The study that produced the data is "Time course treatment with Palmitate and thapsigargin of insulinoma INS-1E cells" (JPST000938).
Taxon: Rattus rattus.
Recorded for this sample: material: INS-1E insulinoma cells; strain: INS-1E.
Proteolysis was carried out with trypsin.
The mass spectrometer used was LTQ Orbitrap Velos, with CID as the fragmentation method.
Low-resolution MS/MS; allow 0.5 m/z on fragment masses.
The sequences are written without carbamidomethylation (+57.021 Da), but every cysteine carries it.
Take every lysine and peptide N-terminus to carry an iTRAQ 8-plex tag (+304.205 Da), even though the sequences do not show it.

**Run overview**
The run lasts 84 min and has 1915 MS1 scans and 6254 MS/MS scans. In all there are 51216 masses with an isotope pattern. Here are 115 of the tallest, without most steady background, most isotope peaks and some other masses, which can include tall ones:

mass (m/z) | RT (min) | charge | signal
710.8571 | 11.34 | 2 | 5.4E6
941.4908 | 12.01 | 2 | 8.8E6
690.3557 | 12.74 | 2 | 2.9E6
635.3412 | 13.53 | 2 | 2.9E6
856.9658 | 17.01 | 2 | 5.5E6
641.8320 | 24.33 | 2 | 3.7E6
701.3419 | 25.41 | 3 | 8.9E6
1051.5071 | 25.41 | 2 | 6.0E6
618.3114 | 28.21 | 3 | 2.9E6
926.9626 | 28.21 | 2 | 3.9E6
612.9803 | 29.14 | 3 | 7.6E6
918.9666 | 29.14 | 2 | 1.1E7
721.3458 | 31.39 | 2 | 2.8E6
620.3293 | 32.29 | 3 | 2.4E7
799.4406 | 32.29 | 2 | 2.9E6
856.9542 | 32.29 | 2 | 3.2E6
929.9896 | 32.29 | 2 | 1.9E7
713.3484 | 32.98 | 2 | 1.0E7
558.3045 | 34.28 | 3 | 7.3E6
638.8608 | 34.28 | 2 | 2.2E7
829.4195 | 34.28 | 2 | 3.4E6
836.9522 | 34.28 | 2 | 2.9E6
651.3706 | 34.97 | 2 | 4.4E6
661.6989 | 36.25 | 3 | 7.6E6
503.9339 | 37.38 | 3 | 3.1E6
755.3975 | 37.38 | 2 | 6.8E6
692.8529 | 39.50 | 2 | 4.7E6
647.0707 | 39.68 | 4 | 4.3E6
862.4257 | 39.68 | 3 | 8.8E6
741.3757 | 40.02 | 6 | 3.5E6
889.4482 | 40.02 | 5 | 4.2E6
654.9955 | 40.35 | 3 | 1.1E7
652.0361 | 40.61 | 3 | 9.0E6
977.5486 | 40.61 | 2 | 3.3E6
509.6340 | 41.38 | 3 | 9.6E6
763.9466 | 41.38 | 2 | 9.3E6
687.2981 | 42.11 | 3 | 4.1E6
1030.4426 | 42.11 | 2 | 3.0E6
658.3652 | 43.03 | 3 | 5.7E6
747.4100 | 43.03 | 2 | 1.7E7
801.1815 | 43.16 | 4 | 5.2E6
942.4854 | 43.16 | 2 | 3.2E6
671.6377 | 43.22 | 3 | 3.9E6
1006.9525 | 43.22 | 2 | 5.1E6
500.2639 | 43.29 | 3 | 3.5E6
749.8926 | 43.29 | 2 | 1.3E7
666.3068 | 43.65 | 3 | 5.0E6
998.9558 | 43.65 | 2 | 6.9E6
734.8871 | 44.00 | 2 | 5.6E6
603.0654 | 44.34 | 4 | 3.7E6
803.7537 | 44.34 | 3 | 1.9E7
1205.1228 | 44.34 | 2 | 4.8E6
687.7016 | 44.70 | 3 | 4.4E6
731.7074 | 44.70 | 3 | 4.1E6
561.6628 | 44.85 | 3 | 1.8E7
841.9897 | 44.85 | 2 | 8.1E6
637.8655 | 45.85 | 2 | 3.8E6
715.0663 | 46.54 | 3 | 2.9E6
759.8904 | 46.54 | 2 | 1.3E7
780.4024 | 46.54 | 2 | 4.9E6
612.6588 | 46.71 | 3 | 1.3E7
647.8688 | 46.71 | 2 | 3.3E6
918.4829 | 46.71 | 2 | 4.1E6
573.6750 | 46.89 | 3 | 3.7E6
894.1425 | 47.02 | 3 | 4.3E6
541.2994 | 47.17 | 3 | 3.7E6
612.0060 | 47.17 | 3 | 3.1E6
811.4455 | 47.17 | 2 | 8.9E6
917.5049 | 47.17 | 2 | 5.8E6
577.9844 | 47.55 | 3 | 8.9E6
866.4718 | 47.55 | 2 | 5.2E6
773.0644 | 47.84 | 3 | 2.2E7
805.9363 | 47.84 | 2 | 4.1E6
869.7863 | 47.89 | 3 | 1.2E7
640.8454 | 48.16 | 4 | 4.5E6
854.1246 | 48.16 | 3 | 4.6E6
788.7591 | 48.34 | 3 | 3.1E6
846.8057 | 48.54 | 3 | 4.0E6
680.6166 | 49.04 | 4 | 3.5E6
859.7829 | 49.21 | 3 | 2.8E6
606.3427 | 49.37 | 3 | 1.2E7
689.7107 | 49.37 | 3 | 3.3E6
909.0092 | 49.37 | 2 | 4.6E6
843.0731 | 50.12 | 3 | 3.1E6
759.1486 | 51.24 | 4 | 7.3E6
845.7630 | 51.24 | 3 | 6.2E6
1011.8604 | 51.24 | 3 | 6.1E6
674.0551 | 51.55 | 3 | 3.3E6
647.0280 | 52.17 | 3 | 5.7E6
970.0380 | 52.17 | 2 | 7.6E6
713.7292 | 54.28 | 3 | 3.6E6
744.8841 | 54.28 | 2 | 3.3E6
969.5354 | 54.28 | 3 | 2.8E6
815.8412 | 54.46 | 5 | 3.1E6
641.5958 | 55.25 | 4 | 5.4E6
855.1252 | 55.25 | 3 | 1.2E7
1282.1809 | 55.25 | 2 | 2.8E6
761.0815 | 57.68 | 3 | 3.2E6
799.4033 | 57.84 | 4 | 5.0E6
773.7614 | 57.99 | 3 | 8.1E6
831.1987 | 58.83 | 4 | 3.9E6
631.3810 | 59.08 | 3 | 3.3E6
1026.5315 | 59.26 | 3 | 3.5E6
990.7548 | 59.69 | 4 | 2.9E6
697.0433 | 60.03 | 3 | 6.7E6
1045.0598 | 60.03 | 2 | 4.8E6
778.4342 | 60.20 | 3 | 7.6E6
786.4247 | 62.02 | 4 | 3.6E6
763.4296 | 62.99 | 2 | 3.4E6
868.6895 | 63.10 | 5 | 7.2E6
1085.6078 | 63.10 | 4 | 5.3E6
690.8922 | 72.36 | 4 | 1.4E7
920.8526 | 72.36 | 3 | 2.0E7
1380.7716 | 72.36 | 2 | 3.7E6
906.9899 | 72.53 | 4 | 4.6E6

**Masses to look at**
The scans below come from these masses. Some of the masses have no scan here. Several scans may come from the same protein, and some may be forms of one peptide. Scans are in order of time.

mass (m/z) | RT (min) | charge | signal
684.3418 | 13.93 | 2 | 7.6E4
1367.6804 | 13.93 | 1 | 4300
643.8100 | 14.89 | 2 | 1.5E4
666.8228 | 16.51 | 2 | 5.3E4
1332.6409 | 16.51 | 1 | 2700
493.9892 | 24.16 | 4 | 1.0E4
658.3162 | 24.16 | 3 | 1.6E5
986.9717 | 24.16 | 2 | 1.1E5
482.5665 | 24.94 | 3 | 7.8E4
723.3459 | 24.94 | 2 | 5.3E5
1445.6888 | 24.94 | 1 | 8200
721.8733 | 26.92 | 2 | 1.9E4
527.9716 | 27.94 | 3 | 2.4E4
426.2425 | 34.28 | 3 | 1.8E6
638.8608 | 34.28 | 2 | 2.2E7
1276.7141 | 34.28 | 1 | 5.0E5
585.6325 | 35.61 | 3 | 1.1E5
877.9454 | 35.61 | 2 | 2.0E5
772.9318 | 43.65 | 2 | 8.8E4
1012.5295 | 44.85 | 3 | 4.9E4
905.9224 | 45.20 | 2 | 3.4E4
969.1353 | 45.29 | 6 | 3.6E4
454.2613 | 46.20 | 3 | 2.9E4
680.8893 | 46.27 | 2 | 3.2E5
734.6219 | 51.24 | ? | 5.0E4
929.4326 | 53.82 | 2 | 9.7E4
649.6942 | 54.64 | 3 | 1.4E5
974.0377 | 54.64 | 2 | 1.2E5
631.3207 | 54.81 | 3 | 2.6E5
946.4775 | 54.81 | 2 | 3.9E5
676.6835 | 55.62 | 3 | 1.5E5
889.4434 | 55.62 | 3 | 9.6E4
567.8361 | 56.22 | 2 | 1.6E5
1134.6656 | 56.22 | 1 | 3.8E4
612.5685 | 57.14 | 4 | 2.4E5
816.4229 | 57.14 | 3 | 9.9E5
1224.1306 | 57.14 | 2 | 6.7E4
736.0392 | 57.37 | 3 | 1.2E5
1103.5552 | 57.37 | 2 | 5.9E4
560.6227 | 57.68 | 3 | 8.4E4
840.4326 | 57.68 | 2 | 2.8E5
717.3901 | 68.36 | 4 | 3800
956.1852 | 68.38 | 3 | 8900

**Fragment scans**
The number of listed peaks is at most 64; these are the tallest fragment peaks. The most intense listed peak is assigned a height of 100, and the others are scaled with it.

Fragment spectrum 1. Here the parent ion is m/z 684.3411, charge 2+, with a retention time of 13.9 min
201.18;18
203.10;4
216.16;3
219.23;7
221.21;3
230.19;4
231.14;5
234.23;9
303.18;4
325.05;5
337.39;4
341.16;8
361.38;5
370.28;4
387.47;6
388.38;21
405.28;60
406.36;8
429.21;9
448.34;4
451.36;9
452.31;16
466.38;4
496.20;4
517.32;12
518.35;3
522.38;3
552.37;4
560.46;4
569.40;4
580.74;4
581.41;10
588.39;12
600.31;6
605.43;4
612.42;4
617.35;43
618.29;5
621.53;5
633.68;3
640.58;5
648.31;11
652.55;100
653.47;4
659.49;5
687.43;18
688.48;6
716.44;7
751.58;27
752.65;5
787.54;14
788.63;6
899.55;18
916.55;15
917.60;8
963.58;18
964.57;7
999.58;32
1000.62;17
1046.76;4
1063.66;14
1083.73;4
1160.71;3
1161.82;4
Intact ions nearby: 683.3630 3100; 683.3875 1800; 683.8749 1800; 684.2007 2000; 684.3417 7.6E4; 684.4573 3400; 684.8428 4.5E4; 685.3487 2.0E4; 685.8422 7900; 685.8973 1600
What each peak is: 405.28 is y3 +TER, 617.35 is y5 +PD, 716.44 is y6 +V, 787.54 is y7 +A, 916.55 is y8 +E, 452.31 is b1 +M[+15.9949], 581.41 is b2 +E, 652.55 is b3 +A, 751.58 is b4 +V, 963.58 is b6 +PD, 388.38 is y3-NH3, 600.31 is y5-NH3, 899.55 is y8-NH3, 1046.76 is b7-H2O, 406.36 is y3 13C, 618.29 is y5 13C, 653.47 is b3 13C, 752.65 is b4 13C, 788.63 is y7 13C, 917.60 is y8 13C, 964.57 is b6 13C
Call: M[+15.9949]EAVPDTER - high
From: (E3-independent) E2 ubiquitin-conjugating enzyme (Ube2o, A0A8I6A0W6, Rattus norvegicus)

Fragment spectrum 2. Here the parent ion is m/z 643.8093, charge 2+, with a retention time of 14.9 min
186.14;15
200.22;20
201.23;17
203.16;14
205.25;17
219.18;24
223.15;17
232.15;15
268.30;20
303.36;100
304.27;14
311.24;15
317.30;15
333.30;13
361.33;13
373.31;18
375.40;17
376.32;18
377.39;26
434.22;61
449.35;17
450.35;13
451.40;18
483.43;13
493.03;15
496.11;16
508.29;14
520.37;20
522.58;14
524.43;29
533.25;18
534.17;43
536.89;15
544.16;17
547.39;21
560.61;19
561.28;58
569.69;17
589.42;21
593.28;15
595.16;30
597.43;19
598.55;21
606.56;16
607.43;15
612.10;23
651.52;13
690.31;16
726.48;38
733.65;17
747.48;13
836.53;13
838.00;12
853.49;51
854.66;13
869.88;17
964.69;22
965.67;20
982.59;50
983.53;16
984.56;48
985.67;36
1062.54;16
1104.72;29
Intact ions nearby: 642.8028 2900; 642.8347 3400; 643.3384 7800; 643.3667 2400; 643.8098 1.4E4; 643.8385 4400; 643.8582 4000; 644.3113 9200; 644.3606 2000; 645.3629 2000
What each peak is: nothing assigned
Call: unknown

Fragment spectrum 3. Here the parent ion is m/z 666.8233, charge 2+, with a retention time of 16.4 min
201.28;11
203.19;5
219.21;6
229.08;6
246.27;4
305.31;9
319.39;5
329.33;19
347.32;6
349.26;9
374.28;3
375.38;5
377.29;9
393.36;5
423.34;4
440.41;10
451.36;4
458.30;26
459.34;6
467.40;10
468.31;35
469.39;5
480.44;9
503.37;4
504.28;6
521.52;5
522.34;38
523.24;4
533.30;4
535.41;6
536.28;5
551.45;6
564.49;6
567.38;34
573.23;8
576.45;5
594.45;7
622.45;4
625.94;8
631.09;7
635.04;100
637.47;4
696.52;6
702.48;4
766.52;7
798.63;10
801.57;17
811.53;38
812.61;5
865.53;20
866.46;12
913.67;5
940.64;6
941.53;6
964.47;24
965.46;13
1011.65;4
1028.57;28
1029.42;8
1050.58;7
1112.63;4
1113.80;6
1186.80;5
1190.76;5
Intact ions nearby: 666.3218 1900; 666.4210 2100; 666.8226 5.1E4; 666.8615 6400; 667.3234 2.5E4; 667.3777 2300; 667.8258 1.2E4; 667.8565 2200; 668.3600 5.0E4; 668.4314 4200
What each peak is: 246.27 is y2 +AR, 393.36 is y3 +M[+15.9949], 522.34 is y4 +E, 637.47 is y5 +D, 319.39 is y5 2+, 766.52 is y6 +E, 865.53 is y7 +V, 468.31 is b1 +Y, 567.38 is b2 +V, 696.52 is b3 +E, 811.53 is b4 +D, 940.64 is b5 +E, 504.28 is y4-H2O, 440.41 is a1, 469.39 is b1 13C, 523.24 is y4 13C, 812.61 is b4 13C, 866.46 is y7 13C
Call: YVEDEM[+15.9949]AR - high
From: Structural maintenance of chromosomes flexible hinge domain containing 1 (Smchd1, A0A8I6GAU4, Rattus norvegicus)

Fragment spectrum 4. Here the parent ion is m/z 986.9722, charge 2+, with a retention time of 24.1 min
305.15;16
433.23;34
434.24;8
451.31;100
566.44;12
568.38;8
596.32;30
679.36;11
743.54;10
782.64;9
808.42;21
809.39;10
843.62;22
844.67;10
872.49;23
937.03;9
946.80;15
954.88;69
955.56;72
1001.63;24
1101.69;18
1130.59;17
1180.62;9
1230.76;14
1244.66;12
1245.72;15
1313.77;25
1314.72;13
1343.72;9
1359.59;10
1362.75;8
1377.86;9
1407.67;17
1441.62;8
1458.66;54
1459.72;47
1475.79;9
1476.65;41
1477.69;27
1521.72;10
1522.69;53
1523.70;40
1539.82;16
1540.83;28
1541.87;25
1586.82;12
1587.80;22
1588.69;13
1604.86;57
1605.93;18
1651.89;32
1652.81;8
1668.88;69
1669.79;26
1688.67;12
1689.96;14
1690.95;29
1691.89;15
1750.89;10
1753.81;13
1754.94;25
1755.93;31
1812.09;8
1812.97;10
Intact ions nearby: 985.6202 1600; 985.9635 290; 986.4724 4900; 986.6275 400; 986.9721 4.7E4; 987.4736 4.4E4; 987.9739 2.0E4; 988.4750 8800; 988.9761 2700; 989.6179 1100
What each peak is: 451.31 is y1 +K, 566.44 is y2 +D, 843.62 is y4 +NY, 1101.69 is y6 +EE, 1230.76 is y7 +E, 1377.86 is y8 +M[+15.9949], 1540.83 is y9 +Y, 433.23 is b1 +Q, 596.32 is b2 +Y, 743.54 is b3 +M[+15.9949], 872.49 is b4 +E, 1001.63 is b5 +E, 1130.59 is b6 +E, 1244.66 is b7 +N, 1407.67 is b8 +Y, 1522.69 is b9 +D, 955.56 is y5-NH3, 1359.59 is y8-H2O, 568.38 is a2, 434.24 is b1 13C, 844.67 is y4 13C, 1523.70 is b9 13C, 1541.87 is y9 13C
Call: QYM[+15.9949]EEENYDK - high
From: Mitochondrial import receptor subunit TOM70 (Tomm70, Q75Q39, Rattus norvegicus)

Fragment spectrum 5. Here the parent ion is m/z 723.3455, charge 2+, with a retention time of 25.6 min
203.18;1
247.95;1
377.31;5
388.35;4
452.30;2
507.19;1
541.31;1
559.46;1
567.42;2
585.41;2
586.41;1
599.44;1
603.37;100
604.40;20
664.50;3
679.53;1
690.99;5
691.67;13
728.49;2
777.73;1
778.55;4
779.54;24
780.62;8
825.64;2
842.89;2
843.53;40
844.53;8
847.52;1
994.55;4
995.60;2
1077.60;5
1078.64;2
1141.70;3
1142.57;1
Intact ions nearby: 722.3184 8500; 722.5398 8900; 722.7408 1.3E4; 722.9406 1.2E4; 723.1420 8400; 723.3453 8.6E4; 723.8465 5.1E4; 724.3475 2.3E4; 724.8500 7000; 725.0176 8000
What each peak is: 377.31 is y3 +TTR, 603.37 is y5 +PE, 994.55 is y8 +FED, 452.30 is b1 +M[+15.9949], 599.44 is b2 +F, 728.49 is b3 +E, 843.53 is b4 +D, 585.41 is y5-H2O, 604.40 is y5 13C, 844.53 is b4 13C, 995.60 is y8 13C
Call: M[+15.9949]FEDPETTR - high
From: Eukaryotic translation initiation factor 3 subunit E (Eif3e, Q641X8, Rattus norvegicus)

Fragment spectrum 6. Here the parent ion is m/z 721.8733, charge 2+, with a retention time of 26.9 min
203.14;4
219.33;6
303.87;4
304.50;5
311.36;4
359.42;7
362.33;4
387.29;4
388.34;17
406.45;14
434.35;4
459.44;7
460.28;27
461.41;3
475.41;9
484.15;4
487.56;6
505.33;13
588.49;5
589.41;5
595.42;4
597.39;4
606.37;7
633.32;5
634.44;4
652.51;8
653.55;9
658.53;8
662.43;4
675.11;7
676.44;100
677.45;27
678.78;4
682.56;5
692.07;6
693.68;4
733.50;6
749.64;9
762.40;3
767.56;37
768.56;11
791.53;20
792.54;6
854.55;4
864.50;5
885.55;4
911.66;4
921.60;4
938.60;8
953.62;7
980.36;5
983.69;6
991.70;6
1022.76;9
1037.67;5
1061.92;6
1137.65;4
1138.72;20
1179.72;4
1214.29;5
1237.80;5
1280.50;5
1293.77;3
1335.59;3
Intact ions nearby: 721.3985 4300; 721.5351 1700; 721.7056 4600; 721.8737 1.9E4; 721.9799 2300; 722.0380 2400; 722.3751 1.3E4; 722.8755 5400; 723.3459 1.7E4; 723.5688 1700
What each peak is: 359.42 is y3 +PSR, 460.28 is y4 +T, 589.41 is y5 +E, 676.44 is y6 +S, 791.53 is y7 +N[+0.9840], 938.60 is y8 +F, 1037.67 is y9 +V, 406.45 is b1 +T, 505.33 is b2 +V, 652.51 is b3 +F, 767.56 is b4 +N[+0.9840], 854.55 is b5 +S, 983.69 is b6 +E, 658.53 is y6-H2O, 921.60 is y8-NH3, 487.56 is b2-H2O, 749.64 is b4-H2O, 461.41 is y4 13C, 677.45 is y6 13C, 768.56 is b4 13C, 792.54 is y7 13C
Call: TVFN[+0.9840]SETPSR - high
From: Target of myb1 homolog (Chicken), isoform CRA_a (Tom1, A6JY95, Rattus norvegicus)

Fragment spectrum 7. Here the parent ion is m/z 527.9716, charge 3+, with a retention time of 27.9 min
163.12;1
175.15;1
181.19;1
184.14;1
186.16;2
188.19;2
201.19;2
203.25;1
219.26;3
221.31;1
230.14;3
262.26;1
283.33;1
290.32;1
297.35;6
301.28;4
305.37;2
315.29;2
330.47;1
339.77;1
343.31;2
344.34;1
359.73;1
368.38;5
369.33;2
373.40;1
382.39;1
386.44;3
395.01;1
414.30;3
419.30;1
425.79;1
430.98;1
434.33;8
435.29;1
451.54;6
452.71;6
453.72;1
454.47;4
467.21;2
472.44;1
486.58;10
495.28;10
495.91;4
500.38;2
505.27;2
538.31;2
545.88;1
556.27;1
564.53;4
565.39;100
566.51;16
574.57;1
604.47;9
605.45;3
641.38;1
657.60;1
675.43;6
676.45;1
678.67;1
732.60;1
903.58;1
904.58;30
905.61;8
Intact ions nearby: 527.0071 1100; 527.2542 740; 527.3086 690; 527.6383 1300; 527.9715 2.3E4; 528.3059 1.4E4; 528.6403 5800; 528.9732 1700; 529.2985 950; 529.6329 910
What each peak is: nothing assigned
Call: none found

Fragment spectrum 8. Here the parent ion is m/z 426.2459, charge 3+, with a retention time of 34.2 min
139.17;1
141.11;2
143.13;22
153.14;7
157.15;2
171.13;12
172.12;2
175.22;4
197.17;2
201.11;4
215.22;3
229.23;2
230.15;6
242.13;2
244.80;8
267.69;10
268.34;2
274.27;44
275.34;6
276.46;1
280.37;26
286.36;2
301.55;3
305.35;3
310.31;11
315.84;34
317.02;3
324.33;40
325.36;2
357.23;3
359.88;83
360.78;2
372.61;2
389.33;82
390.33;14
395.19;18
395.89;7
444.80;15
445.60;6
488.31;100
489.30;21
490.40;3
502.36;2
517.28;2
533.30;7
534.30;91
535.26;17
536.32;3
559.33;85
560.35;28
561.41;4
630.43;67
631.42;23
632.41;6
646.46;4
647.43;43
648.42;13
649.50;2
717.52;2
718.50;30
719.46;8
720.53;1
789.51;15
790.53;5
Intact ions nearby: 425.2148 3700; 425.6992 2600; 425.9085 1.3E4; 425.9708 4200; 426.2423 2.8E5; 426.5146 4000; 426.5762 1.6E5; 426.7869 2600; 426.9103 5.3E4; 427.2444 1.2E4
What each peak is: 175.22 is y1 +R, 274.27 is y2 +V, 389.33 is y3 +D, 488.31 is y4 +V, 244.80 is y4 2+, 559.33 is y5 +A, 280.37 is y5 2+, 630.43 is y6 +A, 315.84 is y6 2+, 534.30 is b2 +ND, 267.69 is b2 2+, 647.43 is b3 +L, 324.33 is b3 2+, 718.50 is b4 +A, 359.88 is b4 2+, 789.51 is b5 +A, 395.19 is b5 2+, 444.80 is b6 2+ +V, 517.28 is b2-NH3, 390.33 is y3 13C, 489.30 is y4 13C, 535.26 is b2 13C, 560.35 is y5 13C, 631.42 is y6 13C, 648.42 is b3 13C, 719.46 is b4 13C, 790.53 is b5 13C
Call: NDLAAVDVR - fairly high
From: Nucleolin (Ncl, P13383, Rattus norvegicus)

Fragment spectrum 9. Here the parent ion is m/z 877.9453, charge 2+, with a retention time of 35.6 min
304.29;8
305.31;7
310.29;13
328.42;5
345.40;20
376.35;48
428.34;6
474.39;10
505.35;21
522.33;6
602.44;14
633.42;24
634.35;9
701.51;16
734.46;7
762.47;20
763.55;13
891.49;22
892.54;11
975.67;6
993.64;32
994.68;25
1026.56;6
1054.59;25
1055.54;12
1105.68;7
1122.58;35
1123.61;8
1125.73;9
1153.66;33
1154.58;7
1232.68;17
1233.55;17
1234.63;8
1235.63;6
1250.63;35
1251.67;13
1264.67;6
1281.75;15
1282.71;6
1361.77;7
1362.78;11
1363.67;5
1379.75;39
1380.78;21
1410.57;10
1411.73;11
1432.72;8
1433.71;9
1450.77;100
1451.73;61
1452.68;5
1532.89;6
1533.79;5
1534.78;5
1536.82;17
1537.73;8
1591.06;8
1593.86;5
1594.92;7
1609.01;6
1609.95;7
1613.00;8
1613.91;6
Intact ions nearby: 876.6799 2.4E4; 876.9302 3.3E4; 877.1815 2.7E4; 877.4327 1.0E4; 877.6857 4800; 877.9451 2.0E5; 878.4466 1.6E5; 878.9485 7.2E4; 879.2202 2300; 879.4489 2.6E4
What each peak is: 345.40 is y3 +GIR, 474.39 is y4 +E, 602.44 is y5 +Q, 701.51 is y6 +V, 993.64 is y8 +EY, 1122.58 is y9 +E, 1250.63 is y10 +Q, 1379.75 is y11 +E, 376.35 is b1 +A, 505.35 is b2 +E, 633.42 is b3 +Q, 762.47 is b4 +E, 891.49 is b5 +E, 1054.59 is b6 +Y, 1153.66 is b7 +V, 1281.75 is b8 +Q, 328.42 is y3-NH3, 975.67 is y8-H2O, 1105.68 is y9-NH3, 1232.68 is y10-H2O, 1361.77 is y11-H2O, 1362.78 is y11-NH3, 1264.67 is b8-NH3, 1450.77 is b10-NH3, 734.46 is a4, 1026.56 is a6, 634.35 is b3 13C, 892.54 is b5 13C, 994.68 is y8 13C, 1055.54 is b6 13C, 1123.61 is y9 13C, 1154.58 is b7 13C, 1251.67 is y10 13C, 1282.71 is b8 13C, 1363.67 is y11-NH3 13C, 1380.78 is y11 13C, 1451.73 is b10-NH3 13C
Call: AEQEEYVQEGIR - high
From: Unconventional myosin-Ie (Myo1e, Q63356, Rattus norvegicus)

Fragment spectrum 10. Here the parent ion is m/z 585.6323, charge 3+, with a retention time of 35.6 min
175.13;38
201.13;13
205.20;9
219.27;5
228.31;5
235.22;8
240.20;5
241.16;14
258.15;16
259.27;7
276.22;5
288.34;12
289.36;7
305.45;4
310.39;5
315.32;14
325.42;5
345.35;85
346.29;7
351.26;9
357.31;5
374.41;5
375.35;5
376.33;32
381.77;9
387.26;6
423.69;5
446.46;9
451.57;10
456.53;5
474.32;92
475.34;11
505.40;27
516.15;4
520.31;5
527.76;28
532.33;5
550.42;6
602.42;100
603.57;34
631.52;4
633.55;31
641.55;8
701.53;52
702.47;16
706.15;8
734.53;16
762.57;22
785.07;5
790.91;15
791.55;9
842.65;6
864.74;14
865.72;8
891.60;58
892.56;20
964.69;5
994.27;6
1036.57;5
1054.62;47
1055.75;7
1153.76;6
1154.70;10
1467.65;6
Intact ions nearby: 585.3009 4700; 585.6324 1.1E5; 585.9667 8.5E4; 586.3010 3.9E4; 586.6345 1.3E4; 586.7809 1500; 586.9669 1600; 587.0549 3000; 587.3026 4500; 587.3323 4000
Same neutral mass as scan 9, at another charge and at about the same time. Recurring here: that scan's b4, b5, b6, b7, y3, y4, y5 and y6.
What each peak is: 175.13 is y1 +R, 288.34 is y2 +I, 345.35 is y3 +G, 474.32 is y4 +E, 602.42 is y5 +Q, 701.53 is y6 +V, 351.26 is y6 2+, 864.74 is y7 +Y, 376.33 is b1 +A, 505.40 is b2 +E, 633.55 is b3 +Q, 762.57 is b4 +E, 381.77 is b4 2+, 891.60 is b5 +E, 446.46 is b5 2+, 1054.62 is b6 +Y, 527.76 is b6 2+, 1153.76 is b7 +V, 641.55 is b8 2+ +Q, 706.15 is b9 2+ +E, 790.91 is b11 2+ +GI, 1036.57 is b6-H2O, 734.53 is b10 2+ or a4, 475.34 is y4 13C, 603.57 is y5 13C, 702.47 is y6 13C, 865.72 is y7 13C, 892.56 is b5 13C, 1055.75 is b6 13C
Call: AEQEEYVQEGIR - high
From: Unconventional myosin-Ie (Myo1e, Q63356, Rattus norvegicus)

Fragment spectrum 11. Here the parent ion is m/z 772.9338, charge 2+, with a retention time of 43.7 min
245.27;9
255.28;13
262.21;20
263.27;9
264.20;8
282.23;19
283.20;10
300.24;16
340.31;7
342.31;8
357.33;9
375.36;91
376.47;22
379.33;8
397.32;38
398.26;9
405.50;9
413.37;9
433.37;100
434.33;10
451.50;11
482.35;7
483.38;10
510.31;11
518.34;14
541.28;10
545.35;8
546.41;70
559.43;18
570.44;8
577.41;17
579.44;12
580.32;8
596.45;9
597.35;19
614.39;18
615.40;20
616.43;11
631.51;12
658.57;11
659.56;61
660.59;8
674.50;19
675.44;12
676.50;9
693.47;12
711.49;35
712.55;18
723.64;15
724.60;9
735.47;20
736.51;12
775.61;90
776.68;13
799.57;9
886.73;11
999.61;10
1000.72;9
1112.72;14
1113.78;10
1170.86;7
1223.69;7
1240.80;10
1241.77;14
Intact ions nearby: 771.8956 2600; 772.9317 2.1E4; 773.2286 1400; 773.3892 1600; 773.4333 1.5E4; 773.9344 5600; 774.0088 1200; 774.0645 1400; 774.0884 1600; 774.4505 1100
What each peak is: 262.21 is y2 +SR, 375.36 is y3 +L, 577.41 is y5 +SD, 674.50 is y6 +P, 999.61 is y9 +LDP, 1112.72 is y10 +L, 433.37 is b1 +Q, 546.41 is b2 +L, 659.56 is b3 +L, 1170.86 is b8, 245.27 is y2-NH3, 357.33 is y3-H2O, 559.43 is y5-H2O, 631.51 is a3, 376.47 is y3 13C, 434.33 is b1 13C, 660.59 is b3 13C, 1113.78 is y10 13C
Call: QLLDPPSDLSR - high
From: Up-regulator of cell proliferation (Urgcp, A6IKN3, Rattus norvegicus)

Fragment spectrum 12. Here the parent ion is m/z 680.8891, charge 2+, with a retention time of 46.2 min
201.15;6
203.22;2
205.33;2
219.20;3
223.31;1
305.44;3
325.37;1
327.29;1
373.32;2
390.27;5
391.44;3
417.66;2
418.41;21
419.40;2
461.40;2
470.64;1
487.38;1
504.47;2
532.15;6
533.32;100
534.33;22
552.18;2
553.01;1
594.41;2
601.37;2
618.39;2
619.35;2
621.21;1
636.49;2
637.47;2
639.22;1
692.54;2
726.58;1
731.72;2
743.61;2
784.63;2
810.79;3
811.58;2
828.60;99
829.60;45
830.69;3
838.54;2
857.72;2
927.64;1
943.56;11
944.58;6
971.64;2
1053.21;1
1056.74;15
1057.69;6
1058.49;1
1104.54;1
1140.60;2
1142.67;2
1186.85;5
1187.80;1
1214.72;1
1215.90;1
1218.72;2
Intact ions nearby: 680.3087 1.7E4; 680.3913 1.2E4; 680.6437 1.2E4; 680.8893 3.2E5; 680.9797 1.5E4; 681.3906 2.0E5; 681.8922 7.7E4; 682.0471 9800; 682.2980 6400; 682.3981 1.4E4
What each peak is: 504.47 is y4, 828.60 is y7 +PIN, 943.56 is y8 +D, 418.41 is b1 +L, 533.32 is b2 +D, 857.72 is b5 +PIN, 1186.85 is b8 +LTD, 390.27 is a1, 419.40 is b1 13C, 534.33 is b2 13C, 829.60 is y7 13C, 944.58 is y8 13C, 1187.80 is b8 13C
Call: LDPINLTDR - high
From: RNA 3'-terminal phosphate cyclase (Rtca, A0A8I6AF49, Rattus norvegicus)

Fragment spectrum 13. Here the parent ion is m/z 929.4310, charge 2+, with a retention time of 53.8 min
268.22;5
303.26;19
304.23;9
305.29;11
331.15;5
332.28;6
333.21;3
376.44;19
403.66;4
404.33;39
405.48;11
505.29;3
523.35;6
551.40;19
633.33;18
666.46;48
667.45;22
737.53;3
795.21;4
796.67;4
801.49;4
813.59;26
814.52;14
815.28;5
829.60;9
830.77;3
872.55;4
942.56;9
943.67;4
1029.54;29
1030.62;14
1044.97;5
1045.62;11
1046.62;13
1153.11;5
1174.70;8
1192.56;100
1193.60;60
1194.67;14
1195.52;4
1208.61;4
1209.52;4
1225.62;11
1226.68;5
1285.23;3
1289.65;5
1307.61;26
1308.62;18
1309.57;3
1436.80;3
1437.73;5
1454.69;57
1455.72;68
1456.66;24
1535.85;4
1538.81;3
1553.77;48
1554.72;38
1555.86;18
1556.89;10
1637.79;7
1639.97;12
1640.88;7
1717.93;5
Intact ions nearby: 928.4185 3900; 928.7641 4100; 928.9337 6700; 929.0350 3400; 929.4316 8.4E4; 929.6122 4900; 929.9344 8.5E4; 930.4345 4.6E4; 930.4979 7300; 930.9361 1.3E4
What each peak is: 303.26 is y3 +GAR, 813.59 is y6 +YW[+31.9898]E, 942.56 is y7 +E, 1029.54 is y8 +S, 1192.56 is y9 +Y, 1307.61 is y10 +D, 1454.69 is y11 +F, 404.33 is b1 +V, 551.40 is b2 +F, 666.46 is b3 +D, 829.60 is b4 +Y, 1045.62 is b6 +SE, 1208.61 is b7 +Y, 633.33 is y5-NH3, 1289.65 is y10-H2O, 1436.80 is y11-H2O, 1437.73 is y11-NH3, 376.44 is a1, 523.35 is a2, 801.49 is a4, 405.48 is b1 13C, 667.45 is b3 13C, 814.52 is y6 13C, 830.77 is b4 13C, 943.67 is y7 13C, 1030.62 is y8 13C, 1193.60 is y9 13C, 1209.52 is b7 13C, 1308.62 is y10 13C
Call: VFDYSEYW[+31.9898]EGAR - fairly high
From: Pyruvate carboxylase, mitochondrial (Pc, P52873, Rattus norvegicus)

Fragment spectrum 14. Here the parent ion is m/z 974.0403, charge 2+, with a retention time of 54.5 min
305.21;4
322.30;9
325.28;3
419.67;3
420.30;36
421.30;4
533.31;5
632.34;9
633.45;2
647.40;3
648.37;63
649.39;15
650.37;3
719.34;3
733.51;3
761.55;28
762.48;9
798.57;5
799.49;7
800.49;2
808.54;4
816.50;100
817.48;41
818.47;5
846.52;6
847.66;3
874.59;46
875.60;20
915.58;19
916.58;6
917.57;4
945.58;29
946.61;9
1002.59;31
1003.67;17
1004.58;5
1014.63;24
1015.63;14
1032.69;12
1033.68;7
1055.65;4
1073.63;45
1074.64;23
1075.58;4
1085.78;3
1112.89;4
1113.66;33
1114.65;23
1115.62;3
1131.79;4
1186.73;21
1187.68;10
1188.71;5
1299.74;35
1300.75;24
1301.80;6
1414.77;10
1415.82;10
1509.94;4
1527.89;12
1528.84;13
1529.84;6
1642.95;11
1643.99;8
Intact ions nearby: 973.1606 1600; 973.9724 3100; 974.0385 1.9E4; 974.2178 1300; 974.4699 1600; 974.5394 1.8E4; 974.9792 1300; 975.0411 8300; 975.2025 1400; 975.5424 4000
What each peak is: 632.34 is y6, 719.34 is y7 +S, 816.50 is y8 +P, 915.58 is y9 +V, 1002.59 is y10 +S, 1073.63 is y11 +A, 1186.73 is y12 +L, 1299.74 is y13 +L, 1414.77 is y14 +D, 1527.89 is y15 +L, 420.30 is b1 +D, 533.31 is b2 +L, 648.37 is b3 +D, 761.55 is b4 +L, 874.59 is b5 +L, 945.58 is b6 +A, 1032.69 is b7 +S, 1131.79 is b8 +V, 798.57 is y8-H2O, 799.49 is y8-NH3, 1055.65 is y11-H2O, 1509.94 is y15-H2O, 1014.63 is b7-H2O, 1113.66 is b8-H2O, 733.51 is a4, 846.52 is a5, 421.30 is b1 13C, 633.45 is y6 13C, 649.39 is b3 13C, 762.48 is b4 13C, 800.49 is y8-NH3 13C, 817.48 is y8 13C, 875.60 is b5 13C, 916.58 is y9 13C, 946.61 is b6 13C, 1003.67 is y10 13C, 1015.63 is b7-H2O 13C, 1033.68 is b7 13C, 1074.64 is y11 13C, 1114.65 is b8-H2O 13C, 1187.68 is y12 13C, 1300.75 is y13 13C, 1415.82 is y14 13C, 1528.84 is y15 13C
Call: DLDLLASVPSPSSVSR - high
From: Small ArfGAP2 (Smap2, A0A8J8XM71, Rattus norvegicus)

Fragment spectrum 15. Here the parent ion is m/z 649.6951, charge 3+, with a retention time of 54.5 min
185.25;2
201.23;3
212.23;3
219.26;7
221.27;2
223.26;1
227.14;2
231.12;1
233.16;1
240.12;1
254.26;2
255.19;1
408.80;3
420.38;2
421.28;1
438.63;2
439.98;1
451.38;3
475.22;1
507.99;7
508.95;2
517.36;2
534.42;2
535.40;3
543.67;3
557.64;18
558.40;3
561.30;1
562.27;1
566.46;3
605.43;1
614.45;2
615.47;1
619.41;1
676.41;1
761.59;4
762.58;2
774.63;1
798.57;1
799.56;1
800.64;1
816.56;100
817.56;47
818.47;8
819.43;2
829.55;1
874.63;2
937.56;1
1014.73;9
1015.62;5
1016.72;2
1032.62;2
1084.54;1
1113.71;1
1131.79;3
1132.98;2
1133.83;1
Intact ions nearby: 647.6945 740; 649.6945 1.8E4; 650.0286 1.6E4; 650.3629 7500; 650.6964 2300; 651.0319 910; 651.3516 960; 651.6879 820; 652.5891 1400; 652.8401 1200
The same neutral mass as scan 14, at another charge and at about the same time. Recurring here: that scan's b4, b5, b7, b8 and y8.
What each peak is: 535.40 is y5, 816.56 is y8 +PSP, 408.80 is y8 2+, 761.59 is b4, 874.63 is b5 +L, 1032.62 is b7 +AS, 1131.79 is b8 +V, 566.46 is b8 2+, 517.36 is y5-H2O, 1014.73 is b7-H2O, 557.64 is b8-H2O 2+, 762.58 is b4 13C, 817.56 is y8 13C, 1015.62 is b7-H2O 13C, 1132.98 is b8 13C
Call: DLDLLASVPSPSSVSR - fairly high
From: Small ArfGAP2 (Smap2, A0A8J8XM71, Rattus norvegicus)

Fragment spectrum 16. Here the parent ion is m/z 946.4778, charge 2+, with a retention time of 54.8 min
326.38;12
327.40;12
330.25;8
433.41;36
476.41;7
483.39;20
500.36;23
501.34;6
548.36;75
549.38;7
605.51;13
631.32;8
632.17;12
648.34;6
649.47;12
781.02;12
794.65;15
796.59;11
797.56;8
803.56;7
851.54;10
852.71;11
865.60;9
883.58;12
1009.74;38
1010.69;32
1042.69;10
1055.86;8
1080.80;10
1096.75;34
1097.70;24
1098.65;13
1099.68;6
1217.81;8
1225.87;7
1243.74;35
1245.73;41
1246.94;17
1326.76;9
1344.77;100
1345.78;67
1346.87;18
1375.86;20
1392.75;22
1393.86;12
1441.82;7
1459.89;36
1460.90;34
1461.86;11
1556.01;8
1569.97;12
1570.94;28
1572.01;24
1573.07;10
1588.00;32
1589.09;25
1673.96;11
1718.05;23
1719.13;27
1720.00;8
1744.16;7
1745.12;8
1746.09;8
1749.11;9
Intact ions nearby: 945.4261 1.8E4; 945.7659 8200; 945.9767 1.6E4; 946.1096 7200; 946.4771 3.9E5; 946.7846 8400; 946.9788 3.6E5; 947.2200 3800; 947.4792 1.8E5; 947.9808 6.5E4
What each peak is: 500.36 is y4, 794.65 is y6 +FF, 851.54 is y7 +G, 1009.74 is y9 +GT, 1096.75 is y10 +S, 1243.74 is y11 +F, 1344.77 is y12 +T, 1459.89 is y13 +D, 433.41 is b1 +Q, 548.36 is b2 +D, 649.47 is b3 +T, 796.59 is b4 +F, 883.58 is b5 +S, 1245.73 is b9, 1392.75 is b10 +F, 1718.05 is b13 +PLD, 483.39 is y4-NH3, 1225.87 is y11-H2O, 1326.76 is y12-H2O, 1441.82 is y13-H2O, 631.32 is b3-H2O, 865.60 is b5-H2O, 1375.86 is b10-NH3, 1217.81 is a9, 501.34 is y4 13C, 549.38 is b2 13C, 1097.70 is y10 13C, 1345.78 is y12 13C, 1393.86 is b10 13C, 1460.90 is y13 13C, 1719.13 is b13 13C
Call: QDTFSGTGFFPLDR - high
From: Ubiquitin carboxyl-terminal hydrolase 15 (Usp15, Q9R085, Rattus norvegicus)

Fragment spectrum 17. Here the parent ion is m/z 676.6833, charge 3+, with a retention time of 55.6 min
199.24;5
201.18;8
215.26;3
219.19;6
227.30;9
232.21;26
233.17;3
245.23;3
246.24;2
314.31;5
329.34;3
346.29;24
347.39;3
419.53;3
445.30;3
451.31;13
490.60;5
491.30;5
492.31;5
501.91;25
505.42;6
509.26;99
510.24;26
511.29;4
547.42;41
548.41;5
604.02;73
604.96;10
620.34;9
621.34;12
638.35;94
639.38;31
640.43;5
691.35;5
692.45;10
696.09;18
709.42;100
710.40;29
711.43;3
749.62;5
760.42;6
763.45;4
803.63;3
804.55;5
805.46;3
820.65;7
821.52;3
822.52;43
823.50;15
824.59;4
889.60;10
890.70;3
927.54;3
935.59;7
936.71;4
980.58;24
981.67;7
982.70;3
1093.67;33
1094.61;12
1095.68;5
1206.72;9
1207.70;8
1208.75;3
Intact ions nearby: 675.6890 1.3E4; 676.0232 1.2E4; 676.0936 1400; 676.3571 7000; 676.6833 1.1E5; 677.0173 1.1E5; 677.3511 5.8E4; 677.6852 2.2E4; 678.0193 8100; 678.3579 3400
What each peak is: 232.21 is y2 +GR, 346.29 is y3 +N, 509.26 is y4 +Y, 638.35 is y5 +E, 709.42 is y6 +A, 822.52 is y7 +L, 935.59 is y8 +L, 505.42 is b2 +TV, 749.62 is b4 +DE, 820.65 is b5 +A, 980.58 is b6 +C, 1093.67 is b7 +L, 547.42 is b7 2+, 1206.72 is b8 +L, 604.02 is b8 2+, 760.42 is b11 2+ +LAE, 927.54 is b14 2+ +YNG, 215.26 is y2-NH3, 491.30 is y4-H2O, 492.31 is y4-NH3, 621.34 is y5-NH3, 691.35 is y6-H2O, 692.45 is y6-NH3, 620.34 is b3 or y5-H2O, 696.09 is b10 2+ or y12-H2O 2+, 510.24 is y4 13C, 639.38 is y5 13C, 710.40 is y6 13C, 821.52 is b5 13C, 823.50 is y7 13C, 936.71 is y8 13C, 981.67 is b6 13C, 1094.61 is b7 13C, 1207.70 is b8 13C
Call: TVDEACLLLAEYNGR - high
From: Regulation of nuclear pre-mRNA domain-containing protein (Rprd1b, B5DEK0, Rattus norvegicus)

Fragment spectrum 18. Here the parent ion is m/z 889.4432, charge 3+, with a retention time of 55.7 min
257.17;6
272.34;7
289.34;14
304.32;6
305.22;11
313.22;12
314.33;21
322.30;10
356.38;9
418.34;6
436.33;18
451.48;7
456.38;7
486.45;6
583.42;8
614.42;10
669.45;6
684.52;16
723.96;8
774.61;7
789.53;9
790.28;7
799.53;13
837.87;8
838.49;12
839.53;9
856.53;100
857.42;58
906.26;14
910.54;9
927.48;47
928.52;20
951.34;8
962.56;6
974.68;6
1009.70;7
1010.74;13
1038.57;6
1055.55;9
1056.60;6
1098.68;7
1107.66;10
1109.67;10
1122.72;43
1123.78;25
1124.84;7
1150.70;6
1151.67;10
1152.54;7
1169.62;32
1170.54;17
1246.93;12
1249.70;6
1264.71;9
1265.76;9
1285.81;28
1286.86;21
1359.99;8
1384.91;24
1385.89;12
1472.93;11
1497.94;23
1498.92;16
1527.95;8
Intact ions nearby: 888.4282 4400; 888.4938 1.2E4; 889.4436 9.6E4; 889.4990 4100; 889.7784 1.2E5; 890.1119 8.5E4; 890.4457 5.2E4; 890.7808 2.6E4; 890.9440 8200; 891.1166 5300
What each peak is: 289.34 is y2 +NR, 436.33 is y3 +F, 583.42 is y4 +M[+15.9949], 684.52 is y5 +T, 799.53 is y6 +D, 856.53 is y7 +G, 927.48 is y8 +A, 1055.55 is y9 +Q, 1169.62 is y10 +N, 789.53 is b4, 1009.70 is b6 +YG, 1122.72 is b7 +I, 1285.81 is b8 +Y, 1384.91 is b9 +V, 1497.94 is b10 +I, 906.26 is b13 2+ +NQA, 1246.93 is b19 2+, 272.34 is y2-NH3, 418.34 is y3-H2O, 838.49 is y7-H2O, 910.54 is y8-NH3, 1038.57 is y9-NH3, 1264.71 is y11-H2O, 857.42 is y7 13C, 928.52 is y8 13C, 1056.60 is y9 13C, 1123.78 is b7 13C, 1170.54 is y10 13C, 1286.86 is b8 13C, 1385.89 is b9 13C, 1498.92 is b10 13C
Call: QQLDYGIYVINQAGDTM[+15.9949]FNR - high
From: Beta-1,4-galactosyltransferase (B4galt1_mapped, A6IIS5, Rattus norvegicus)

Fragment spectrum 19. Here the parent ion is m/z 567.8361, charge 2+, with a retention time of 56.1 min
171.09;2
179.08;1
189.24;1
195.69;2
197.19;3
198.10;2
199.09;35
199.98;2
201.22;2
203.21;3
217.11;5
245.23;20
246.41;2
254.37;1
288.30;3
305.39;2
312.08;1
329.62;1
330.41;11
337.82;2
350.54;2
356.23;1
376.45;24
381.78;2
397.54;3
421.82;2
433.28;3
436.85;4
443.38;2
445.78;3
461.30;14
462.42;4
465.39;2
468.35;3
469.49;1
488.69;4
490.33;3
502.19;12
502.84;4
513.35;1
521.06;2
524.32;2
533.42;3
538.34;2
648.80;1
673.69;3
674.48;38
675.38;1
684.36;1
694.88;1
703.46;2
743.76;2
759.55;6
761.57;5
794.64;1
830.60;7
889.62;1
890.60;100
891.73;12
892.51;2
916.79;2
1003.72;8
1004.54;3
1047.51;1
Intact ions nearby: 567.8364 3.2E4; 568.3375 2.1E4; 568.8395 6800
What each peak is: 245.23 is y2 +LL, 461.30 is y4 +SE, 759.55 is y8, 376.45 is b1 +A, 433.28 is b2 +G, 490.33 is b3 +G, 674.48 is b5 +AI, 761.57 is b6 +S, 890.60 is b7 +E, 1003.72 is b8 +L, 443.38 is y4-H2O, 533.42 is a4, 675.38 is b5 13C, 891.73 is b7 13C, 1004.54 is b8 13C
Call: AGGAISELL - high
From: Retinoblastoma-binding protein 5 (Rbbp5, A6IC52, Rattus norvegicus)

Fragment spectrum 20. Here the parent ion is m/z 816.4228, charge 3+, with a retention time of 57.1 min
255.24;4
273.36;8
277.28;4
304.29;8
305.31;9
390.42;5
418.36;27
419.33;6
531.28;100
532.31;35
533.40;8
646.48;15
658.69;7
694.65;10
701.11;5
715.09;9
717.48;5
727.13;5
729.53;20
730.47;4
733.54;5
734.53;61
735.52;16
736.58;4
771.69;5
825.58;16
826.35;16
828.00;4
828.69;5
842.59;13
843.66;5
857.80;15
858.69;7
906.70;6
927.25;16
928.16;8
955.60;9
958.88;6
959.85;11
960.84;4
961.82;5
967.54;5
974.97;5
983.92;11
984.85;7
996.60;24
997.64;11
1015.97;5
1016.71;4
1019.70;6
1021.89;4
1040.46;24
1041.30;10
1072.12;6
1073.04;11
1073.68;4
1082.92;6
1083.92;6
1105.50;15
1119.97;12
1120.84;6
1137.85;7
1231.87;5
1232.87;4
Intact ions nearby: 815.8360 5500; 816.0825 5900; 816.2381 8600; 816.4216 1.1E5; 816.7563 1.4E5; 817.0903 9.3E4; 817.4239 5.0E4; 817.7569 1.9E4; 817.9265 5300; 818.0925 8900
What each peak is: 531.28 is y4, 646.48 is y5 +D, 1019.70 is y8 +LLM[+15.9949], 857.80 is y13 2+, 734.53 is b4, 996.60 is b6 +FD, 658.69 is b8 2+ +RY, 715.09 is b9 2+ +L, 771.69 is b10 2+ +L, 828.00 is b11 2+ +L, 273.36 is y2-NH3, 390.42 is a1, 418.36 is y3 or b1, 532.31 is y4 13C, 735.52 is b4 13C, 997.64 is b6 13C
Call: LNSDFDRYLLLM[+15.9949]DLQDR - high
From: NADP-dependent malic enzyme (Me1, P13697, Rattus norvegicus)

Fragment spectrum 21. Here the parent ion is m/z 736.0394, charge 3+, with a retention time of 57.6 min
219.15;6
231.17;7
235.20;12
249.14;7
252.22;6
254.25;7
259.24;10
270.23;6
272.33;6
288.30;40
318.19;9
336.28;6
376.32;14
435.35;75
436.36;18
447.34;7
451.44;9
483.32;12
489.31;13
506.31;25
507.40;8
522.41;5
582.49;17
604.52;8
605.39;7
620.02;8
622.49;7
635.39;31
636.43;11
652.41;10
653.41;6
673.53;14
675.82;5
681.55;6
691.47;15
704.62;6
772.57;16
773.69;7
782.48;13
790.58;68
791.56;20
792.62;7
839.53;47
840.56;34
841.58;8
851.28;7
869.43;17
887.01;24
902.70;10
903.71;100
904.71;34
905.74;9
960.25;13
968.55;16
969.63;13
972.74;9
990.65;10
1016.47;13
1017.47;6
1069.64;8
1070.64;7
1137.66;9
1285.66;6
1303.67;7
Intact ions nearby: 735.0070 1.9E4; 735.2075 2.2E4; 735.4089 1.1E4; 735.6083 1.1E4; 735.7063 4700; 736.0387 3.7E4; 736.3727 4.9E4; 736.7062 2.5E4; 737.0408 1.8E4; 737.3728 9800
What each peak is: 288.30 is y2 +LR, 435.35 is y3 +F, 506.31 is y4 +A, 635.39 is y5 +E, 318.19 is y5 2+, 782.48 is y6 +M[+15.9949], 839.53 is y7 +G, 968.55 is y8 +E, 1069.64 is y9 +T, 1303.67 is y11 +SM[+15.9949], 652.41 is y11 2+, 376.32 is b1 +A, 604.52 is b3 +LD, 691.47 is b4 +S, 790.58 is b5 +V, 903.71 is b6 +I, 990.65 is b7 +S, 1137.66 is b8 +M[+15.9949], 620.02 is b9 2+ +T, 960.25 is b15 2+, 1016.47 is b16 2+ +L, 270.23 is y2-H2O, 1285.66 is y11-H2O, 673.53 is b4-H2O, 772.57 is b5-H2O, 972.74 is b7-H2O, 489.31 is b2 or y4-NH3, 436.36 is y3 13C, 507.40 is y4 13C, 636.43 is y5 13C, 773.69 is b5-H2O 13C, 791.56 is b5 13C, 904.71 is b6 13C
Call: ALDSVISM[+15.9949]TEGM[+15.9949]EAFLR - high
From: Vir like m6A methyltransferase associated (Virma, D3ZKC9, Rattus norvegicus)

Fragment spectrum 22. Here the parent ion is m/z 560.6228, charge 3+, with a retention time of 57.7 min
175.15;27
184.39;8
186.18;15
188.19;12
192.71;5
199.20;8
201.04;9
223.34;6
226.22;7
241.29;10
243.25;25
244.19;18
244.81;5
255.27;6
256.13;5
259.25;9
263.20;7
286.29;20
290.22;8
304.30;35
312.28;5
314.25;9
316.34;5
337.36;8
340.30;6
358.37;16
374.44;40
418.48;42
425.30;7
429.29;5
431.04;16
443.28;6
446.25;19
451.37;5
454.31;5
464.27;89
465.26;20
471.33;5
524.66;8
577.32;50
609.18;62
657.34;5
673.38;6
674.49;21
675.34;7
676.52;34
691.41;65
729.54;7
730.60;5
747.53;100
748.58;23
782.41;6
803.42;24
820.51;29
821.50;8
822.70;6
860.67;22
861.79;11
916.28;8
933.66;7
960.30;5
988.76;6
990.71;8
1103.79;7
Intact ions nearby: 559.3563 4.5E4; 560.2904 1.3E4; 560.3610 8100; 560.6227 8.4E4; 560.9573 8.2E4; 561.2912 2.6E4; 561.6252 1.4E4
What each peak is: 175.15 is y1 +R, 304.30 is y2 +E, 464.27 is y3 +C, 577.32 is y4 +L, 691.41 is y5 +N, 820.51 is y6 +E, 933.66 is y7 +L, 418.48 is b1 +L, 676.52 is b3 +EE, 747.53 is b4 +A, 374.44 is b4 2+, 860.67 is b5 +L, 431.04 is b5 2+, 1103.79 is b7 +EN, 609.18 is b8 2+ +L, 286.29 is y2-H2O, 446.25 is y3-H2O, 673.38 is y5-H2O, 337.36 is y5-H2O 2+, 803.42 is y6-NH3, 729.54 is b4-H2O, 465.26 is y3 13C, 748.58 is b4 13C, 821.50 is y6 13C, 861.79 is b5 13C
Call: LEEALENLCER - high
From: Canopy 4 homolog (Zebrafish) (Cnpy4, B1WC84, Rattus norvegicus)

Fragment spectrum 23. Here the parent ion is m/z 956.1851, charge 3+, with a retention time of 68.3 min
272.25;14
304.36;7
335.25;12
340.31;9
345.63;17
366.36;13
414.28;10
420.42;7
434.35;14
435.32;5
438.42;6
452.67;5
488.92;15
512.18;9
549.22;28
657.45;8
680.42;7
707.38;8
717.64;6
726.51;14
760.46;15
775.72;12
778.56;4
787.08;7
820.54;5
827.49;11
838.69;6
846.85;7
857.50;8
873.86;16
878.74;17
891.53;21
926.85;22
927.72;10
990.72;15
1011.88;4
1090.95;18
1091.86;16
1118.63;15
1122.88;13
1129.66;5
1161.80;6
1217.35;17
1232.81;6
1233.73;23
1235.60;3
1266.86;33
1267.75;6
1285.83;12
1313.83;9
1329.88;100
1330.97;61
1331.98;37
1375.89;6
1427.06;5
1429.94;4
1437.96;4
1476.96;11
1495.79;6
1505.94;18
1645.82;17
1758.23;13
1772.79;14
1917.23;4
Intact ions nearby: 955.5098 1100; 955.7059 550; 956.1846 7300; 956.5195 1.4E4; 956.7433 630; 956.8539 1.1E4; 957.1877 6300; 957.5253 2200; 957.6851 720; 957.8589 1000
What each peak is: 775.72 is y6, 1090.95 is y9 +FAP, 1161.80 is y10 +A, 1232.81 is y11 +A, 1329.88 is y12 +P, 420.42 is b1 +D, 707.38 is b4 +ETG, 778.56 is b5 +A, 891.53 is b6 +I, 1266.86 is b9 +FID, 549.22 is b2 or y4, 760.46 is b5-H2O or b11-H2O 2+, 1091.86 is y9 13C, 1267.75 is b9 13C, 1330.97 is y12 13C
Call: DETGAIFIDRDPAAFAPILNFLR - high
From: Potassium channel tetramerization domain containing 3 (Kctd3, D3ZNX0, Rattus norvegicus)

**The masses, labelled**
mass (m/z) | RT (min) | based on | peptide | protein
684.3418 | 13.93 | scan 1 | M[+15.9949]EAVPDTER | Ube2o
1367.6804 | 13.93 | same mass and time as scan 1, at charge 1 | M[+15.9949]EAVPDTER | Ube2o
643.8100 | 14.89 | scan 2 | unlabelled | -
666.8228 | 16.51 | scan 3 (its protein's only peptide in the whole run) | YVEDEM[+15.9949]AR | Smchd1 (rests on one peptide)
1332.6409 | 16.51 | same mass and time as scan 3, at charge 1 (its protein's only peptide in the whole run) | YVEDEM[+15.9949]AR | Smchd1 (rests on one peptide)
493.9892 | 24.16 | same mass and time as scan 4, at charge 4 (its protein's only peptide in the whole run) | QYM[+15.9949]EEENYDK | Tomm70 (rests on one peptide)
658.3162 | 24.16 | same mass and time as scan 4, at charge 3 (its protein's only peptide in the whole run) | QYM[+15.9949]EEENYDK | Tomm70 (rests on one peptide)
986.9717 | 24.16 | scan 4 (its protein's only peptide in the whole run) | QYM[+15.9949]EEENYDK | Tomm70 (rests on one peptide)
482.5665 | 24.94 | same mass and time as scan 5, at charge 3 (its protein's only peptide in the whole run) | M[+15.9949]FEDPETTR | Eif3e (rests on one peptide)
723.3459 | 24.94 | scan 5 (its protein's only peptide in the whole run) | M[+15.9949]FEDPETTR | Eif3e (rests on one peptide)
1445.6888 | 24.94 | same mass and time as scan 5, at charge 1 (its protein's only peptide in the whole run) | M[+15.9949]FEDPETTR | Eif3e (rests on one peptide)
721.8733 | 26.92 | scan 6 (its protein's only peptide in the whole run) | TVFN[+0.9840]SETPSR | Tom1 (rests on one peptide)
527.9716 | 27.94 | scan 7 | unlabelled | -
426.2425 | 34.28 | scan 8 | NDLAAVDVR | Ncl
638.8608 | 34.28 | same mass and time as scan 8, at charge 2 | NDLAAVDVR | Ncl
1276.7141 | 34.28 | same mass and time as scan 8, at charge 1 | NDLAAVDVR | Ncl
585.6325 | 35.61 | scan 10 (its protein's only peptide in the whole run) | AEQEEYVQEGIR | Myo1e (rests on one peptide)
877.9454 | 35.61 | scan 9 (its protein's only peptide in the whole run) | AEQEEYVQEGIR | Myo1e (rests on one peptide)
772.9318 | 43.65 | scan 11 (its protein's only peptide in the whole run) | QLLDPPSDLSR | Urgcp (rests on one peptide)
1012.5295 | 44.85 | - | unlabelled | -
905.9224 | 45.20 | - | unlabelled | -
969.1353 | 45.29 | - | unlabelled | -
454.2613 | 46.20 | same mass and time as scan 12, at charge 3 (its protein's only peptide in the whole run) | LDPINLTDR | Rtca (rests on one peptide)
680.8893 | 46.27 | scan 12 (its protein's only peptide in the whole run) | LDPINLTDR | Rtca (rests on one peptide)
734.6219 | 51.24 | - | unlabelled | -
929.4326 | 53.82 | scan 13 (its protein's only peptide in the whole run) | VFDYSEYW[+31.9898]EGAR | Pc (rests on one peptide)
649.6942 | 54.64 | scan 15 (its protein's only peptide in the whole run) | DLDLLASVPSPSSVSR | Smap2 (rests on one peptide)
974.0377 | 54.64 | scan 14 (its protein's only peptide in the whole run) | DLDLLASVPSPSSVSR | Smap2 (rests on one peptide)
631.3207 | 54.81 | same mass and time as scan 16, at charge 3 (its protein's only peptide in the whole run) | QDTFSGTGFFPLDR | Usp15 (rests on one peptide)
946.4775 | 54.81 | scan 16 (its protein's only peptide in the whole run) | QDTFSGTGFFPLDR | Usp15 (rests on one peptide)
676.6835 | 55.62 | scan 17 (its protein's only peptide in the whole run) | TVDEACLLLAEYNGR | Rprd1b (rests on one peptide)
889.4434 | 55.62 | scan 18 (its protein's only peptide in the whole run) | QQLDYGIYVINQAGDTM[+15.9949]FNR | Beta-1,4-galactosyltransferase (A6IIS5) (rests on one peptide)
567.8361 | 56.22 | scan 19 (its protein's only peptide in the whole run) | AGGAISELL | Rbbp5 (rests on one peptide)
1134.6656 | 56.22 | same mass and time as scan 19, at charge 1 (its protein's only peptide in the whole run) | AGGAISELL | Rbbp5 (rests on one peptide)
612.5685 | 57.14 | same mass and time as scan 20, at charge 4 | LNSDFDRYLLLM[+15.9949]DLQDR | Me1
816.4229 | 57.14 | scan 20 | LNSDFDRYLLLM[+15.9949]DLQDR | Me1
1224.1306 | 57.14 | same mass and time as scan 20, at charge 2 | LNSDFDRYLLLM[+15.9949]DLQDR | Me1
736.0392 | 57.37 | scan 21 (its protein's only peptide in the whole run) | ALDSVISM[+15.9949]TEGM[+15.9949]EAFLR | Virma (rests on one peptide)
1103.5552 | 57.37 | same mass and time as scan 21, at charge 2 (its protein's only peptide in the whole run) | ALDSVISM[+15.9949]TEGM[+15.9949]EAFLR | Virma (rests on one peptide)
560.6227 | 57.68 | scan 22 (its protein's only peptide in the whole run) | LEEALENLCER | Cnpy4 (rests on one peptide)
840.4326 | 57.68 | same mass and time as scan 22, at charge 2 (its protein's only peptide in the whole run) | LEEALENLCER | Cnpy4 (rests on one peptide)
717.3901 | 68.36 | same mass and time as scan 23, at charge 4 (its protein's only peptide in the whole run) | DETGAIFIDRDPAAFAPILNFLR | Kctd3 (rests on one peptide)
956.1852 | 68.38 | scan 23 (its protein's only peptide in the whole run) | DETGAIFIDRDPAAFAPILNFLR | Kctd3 (rests on one peptide)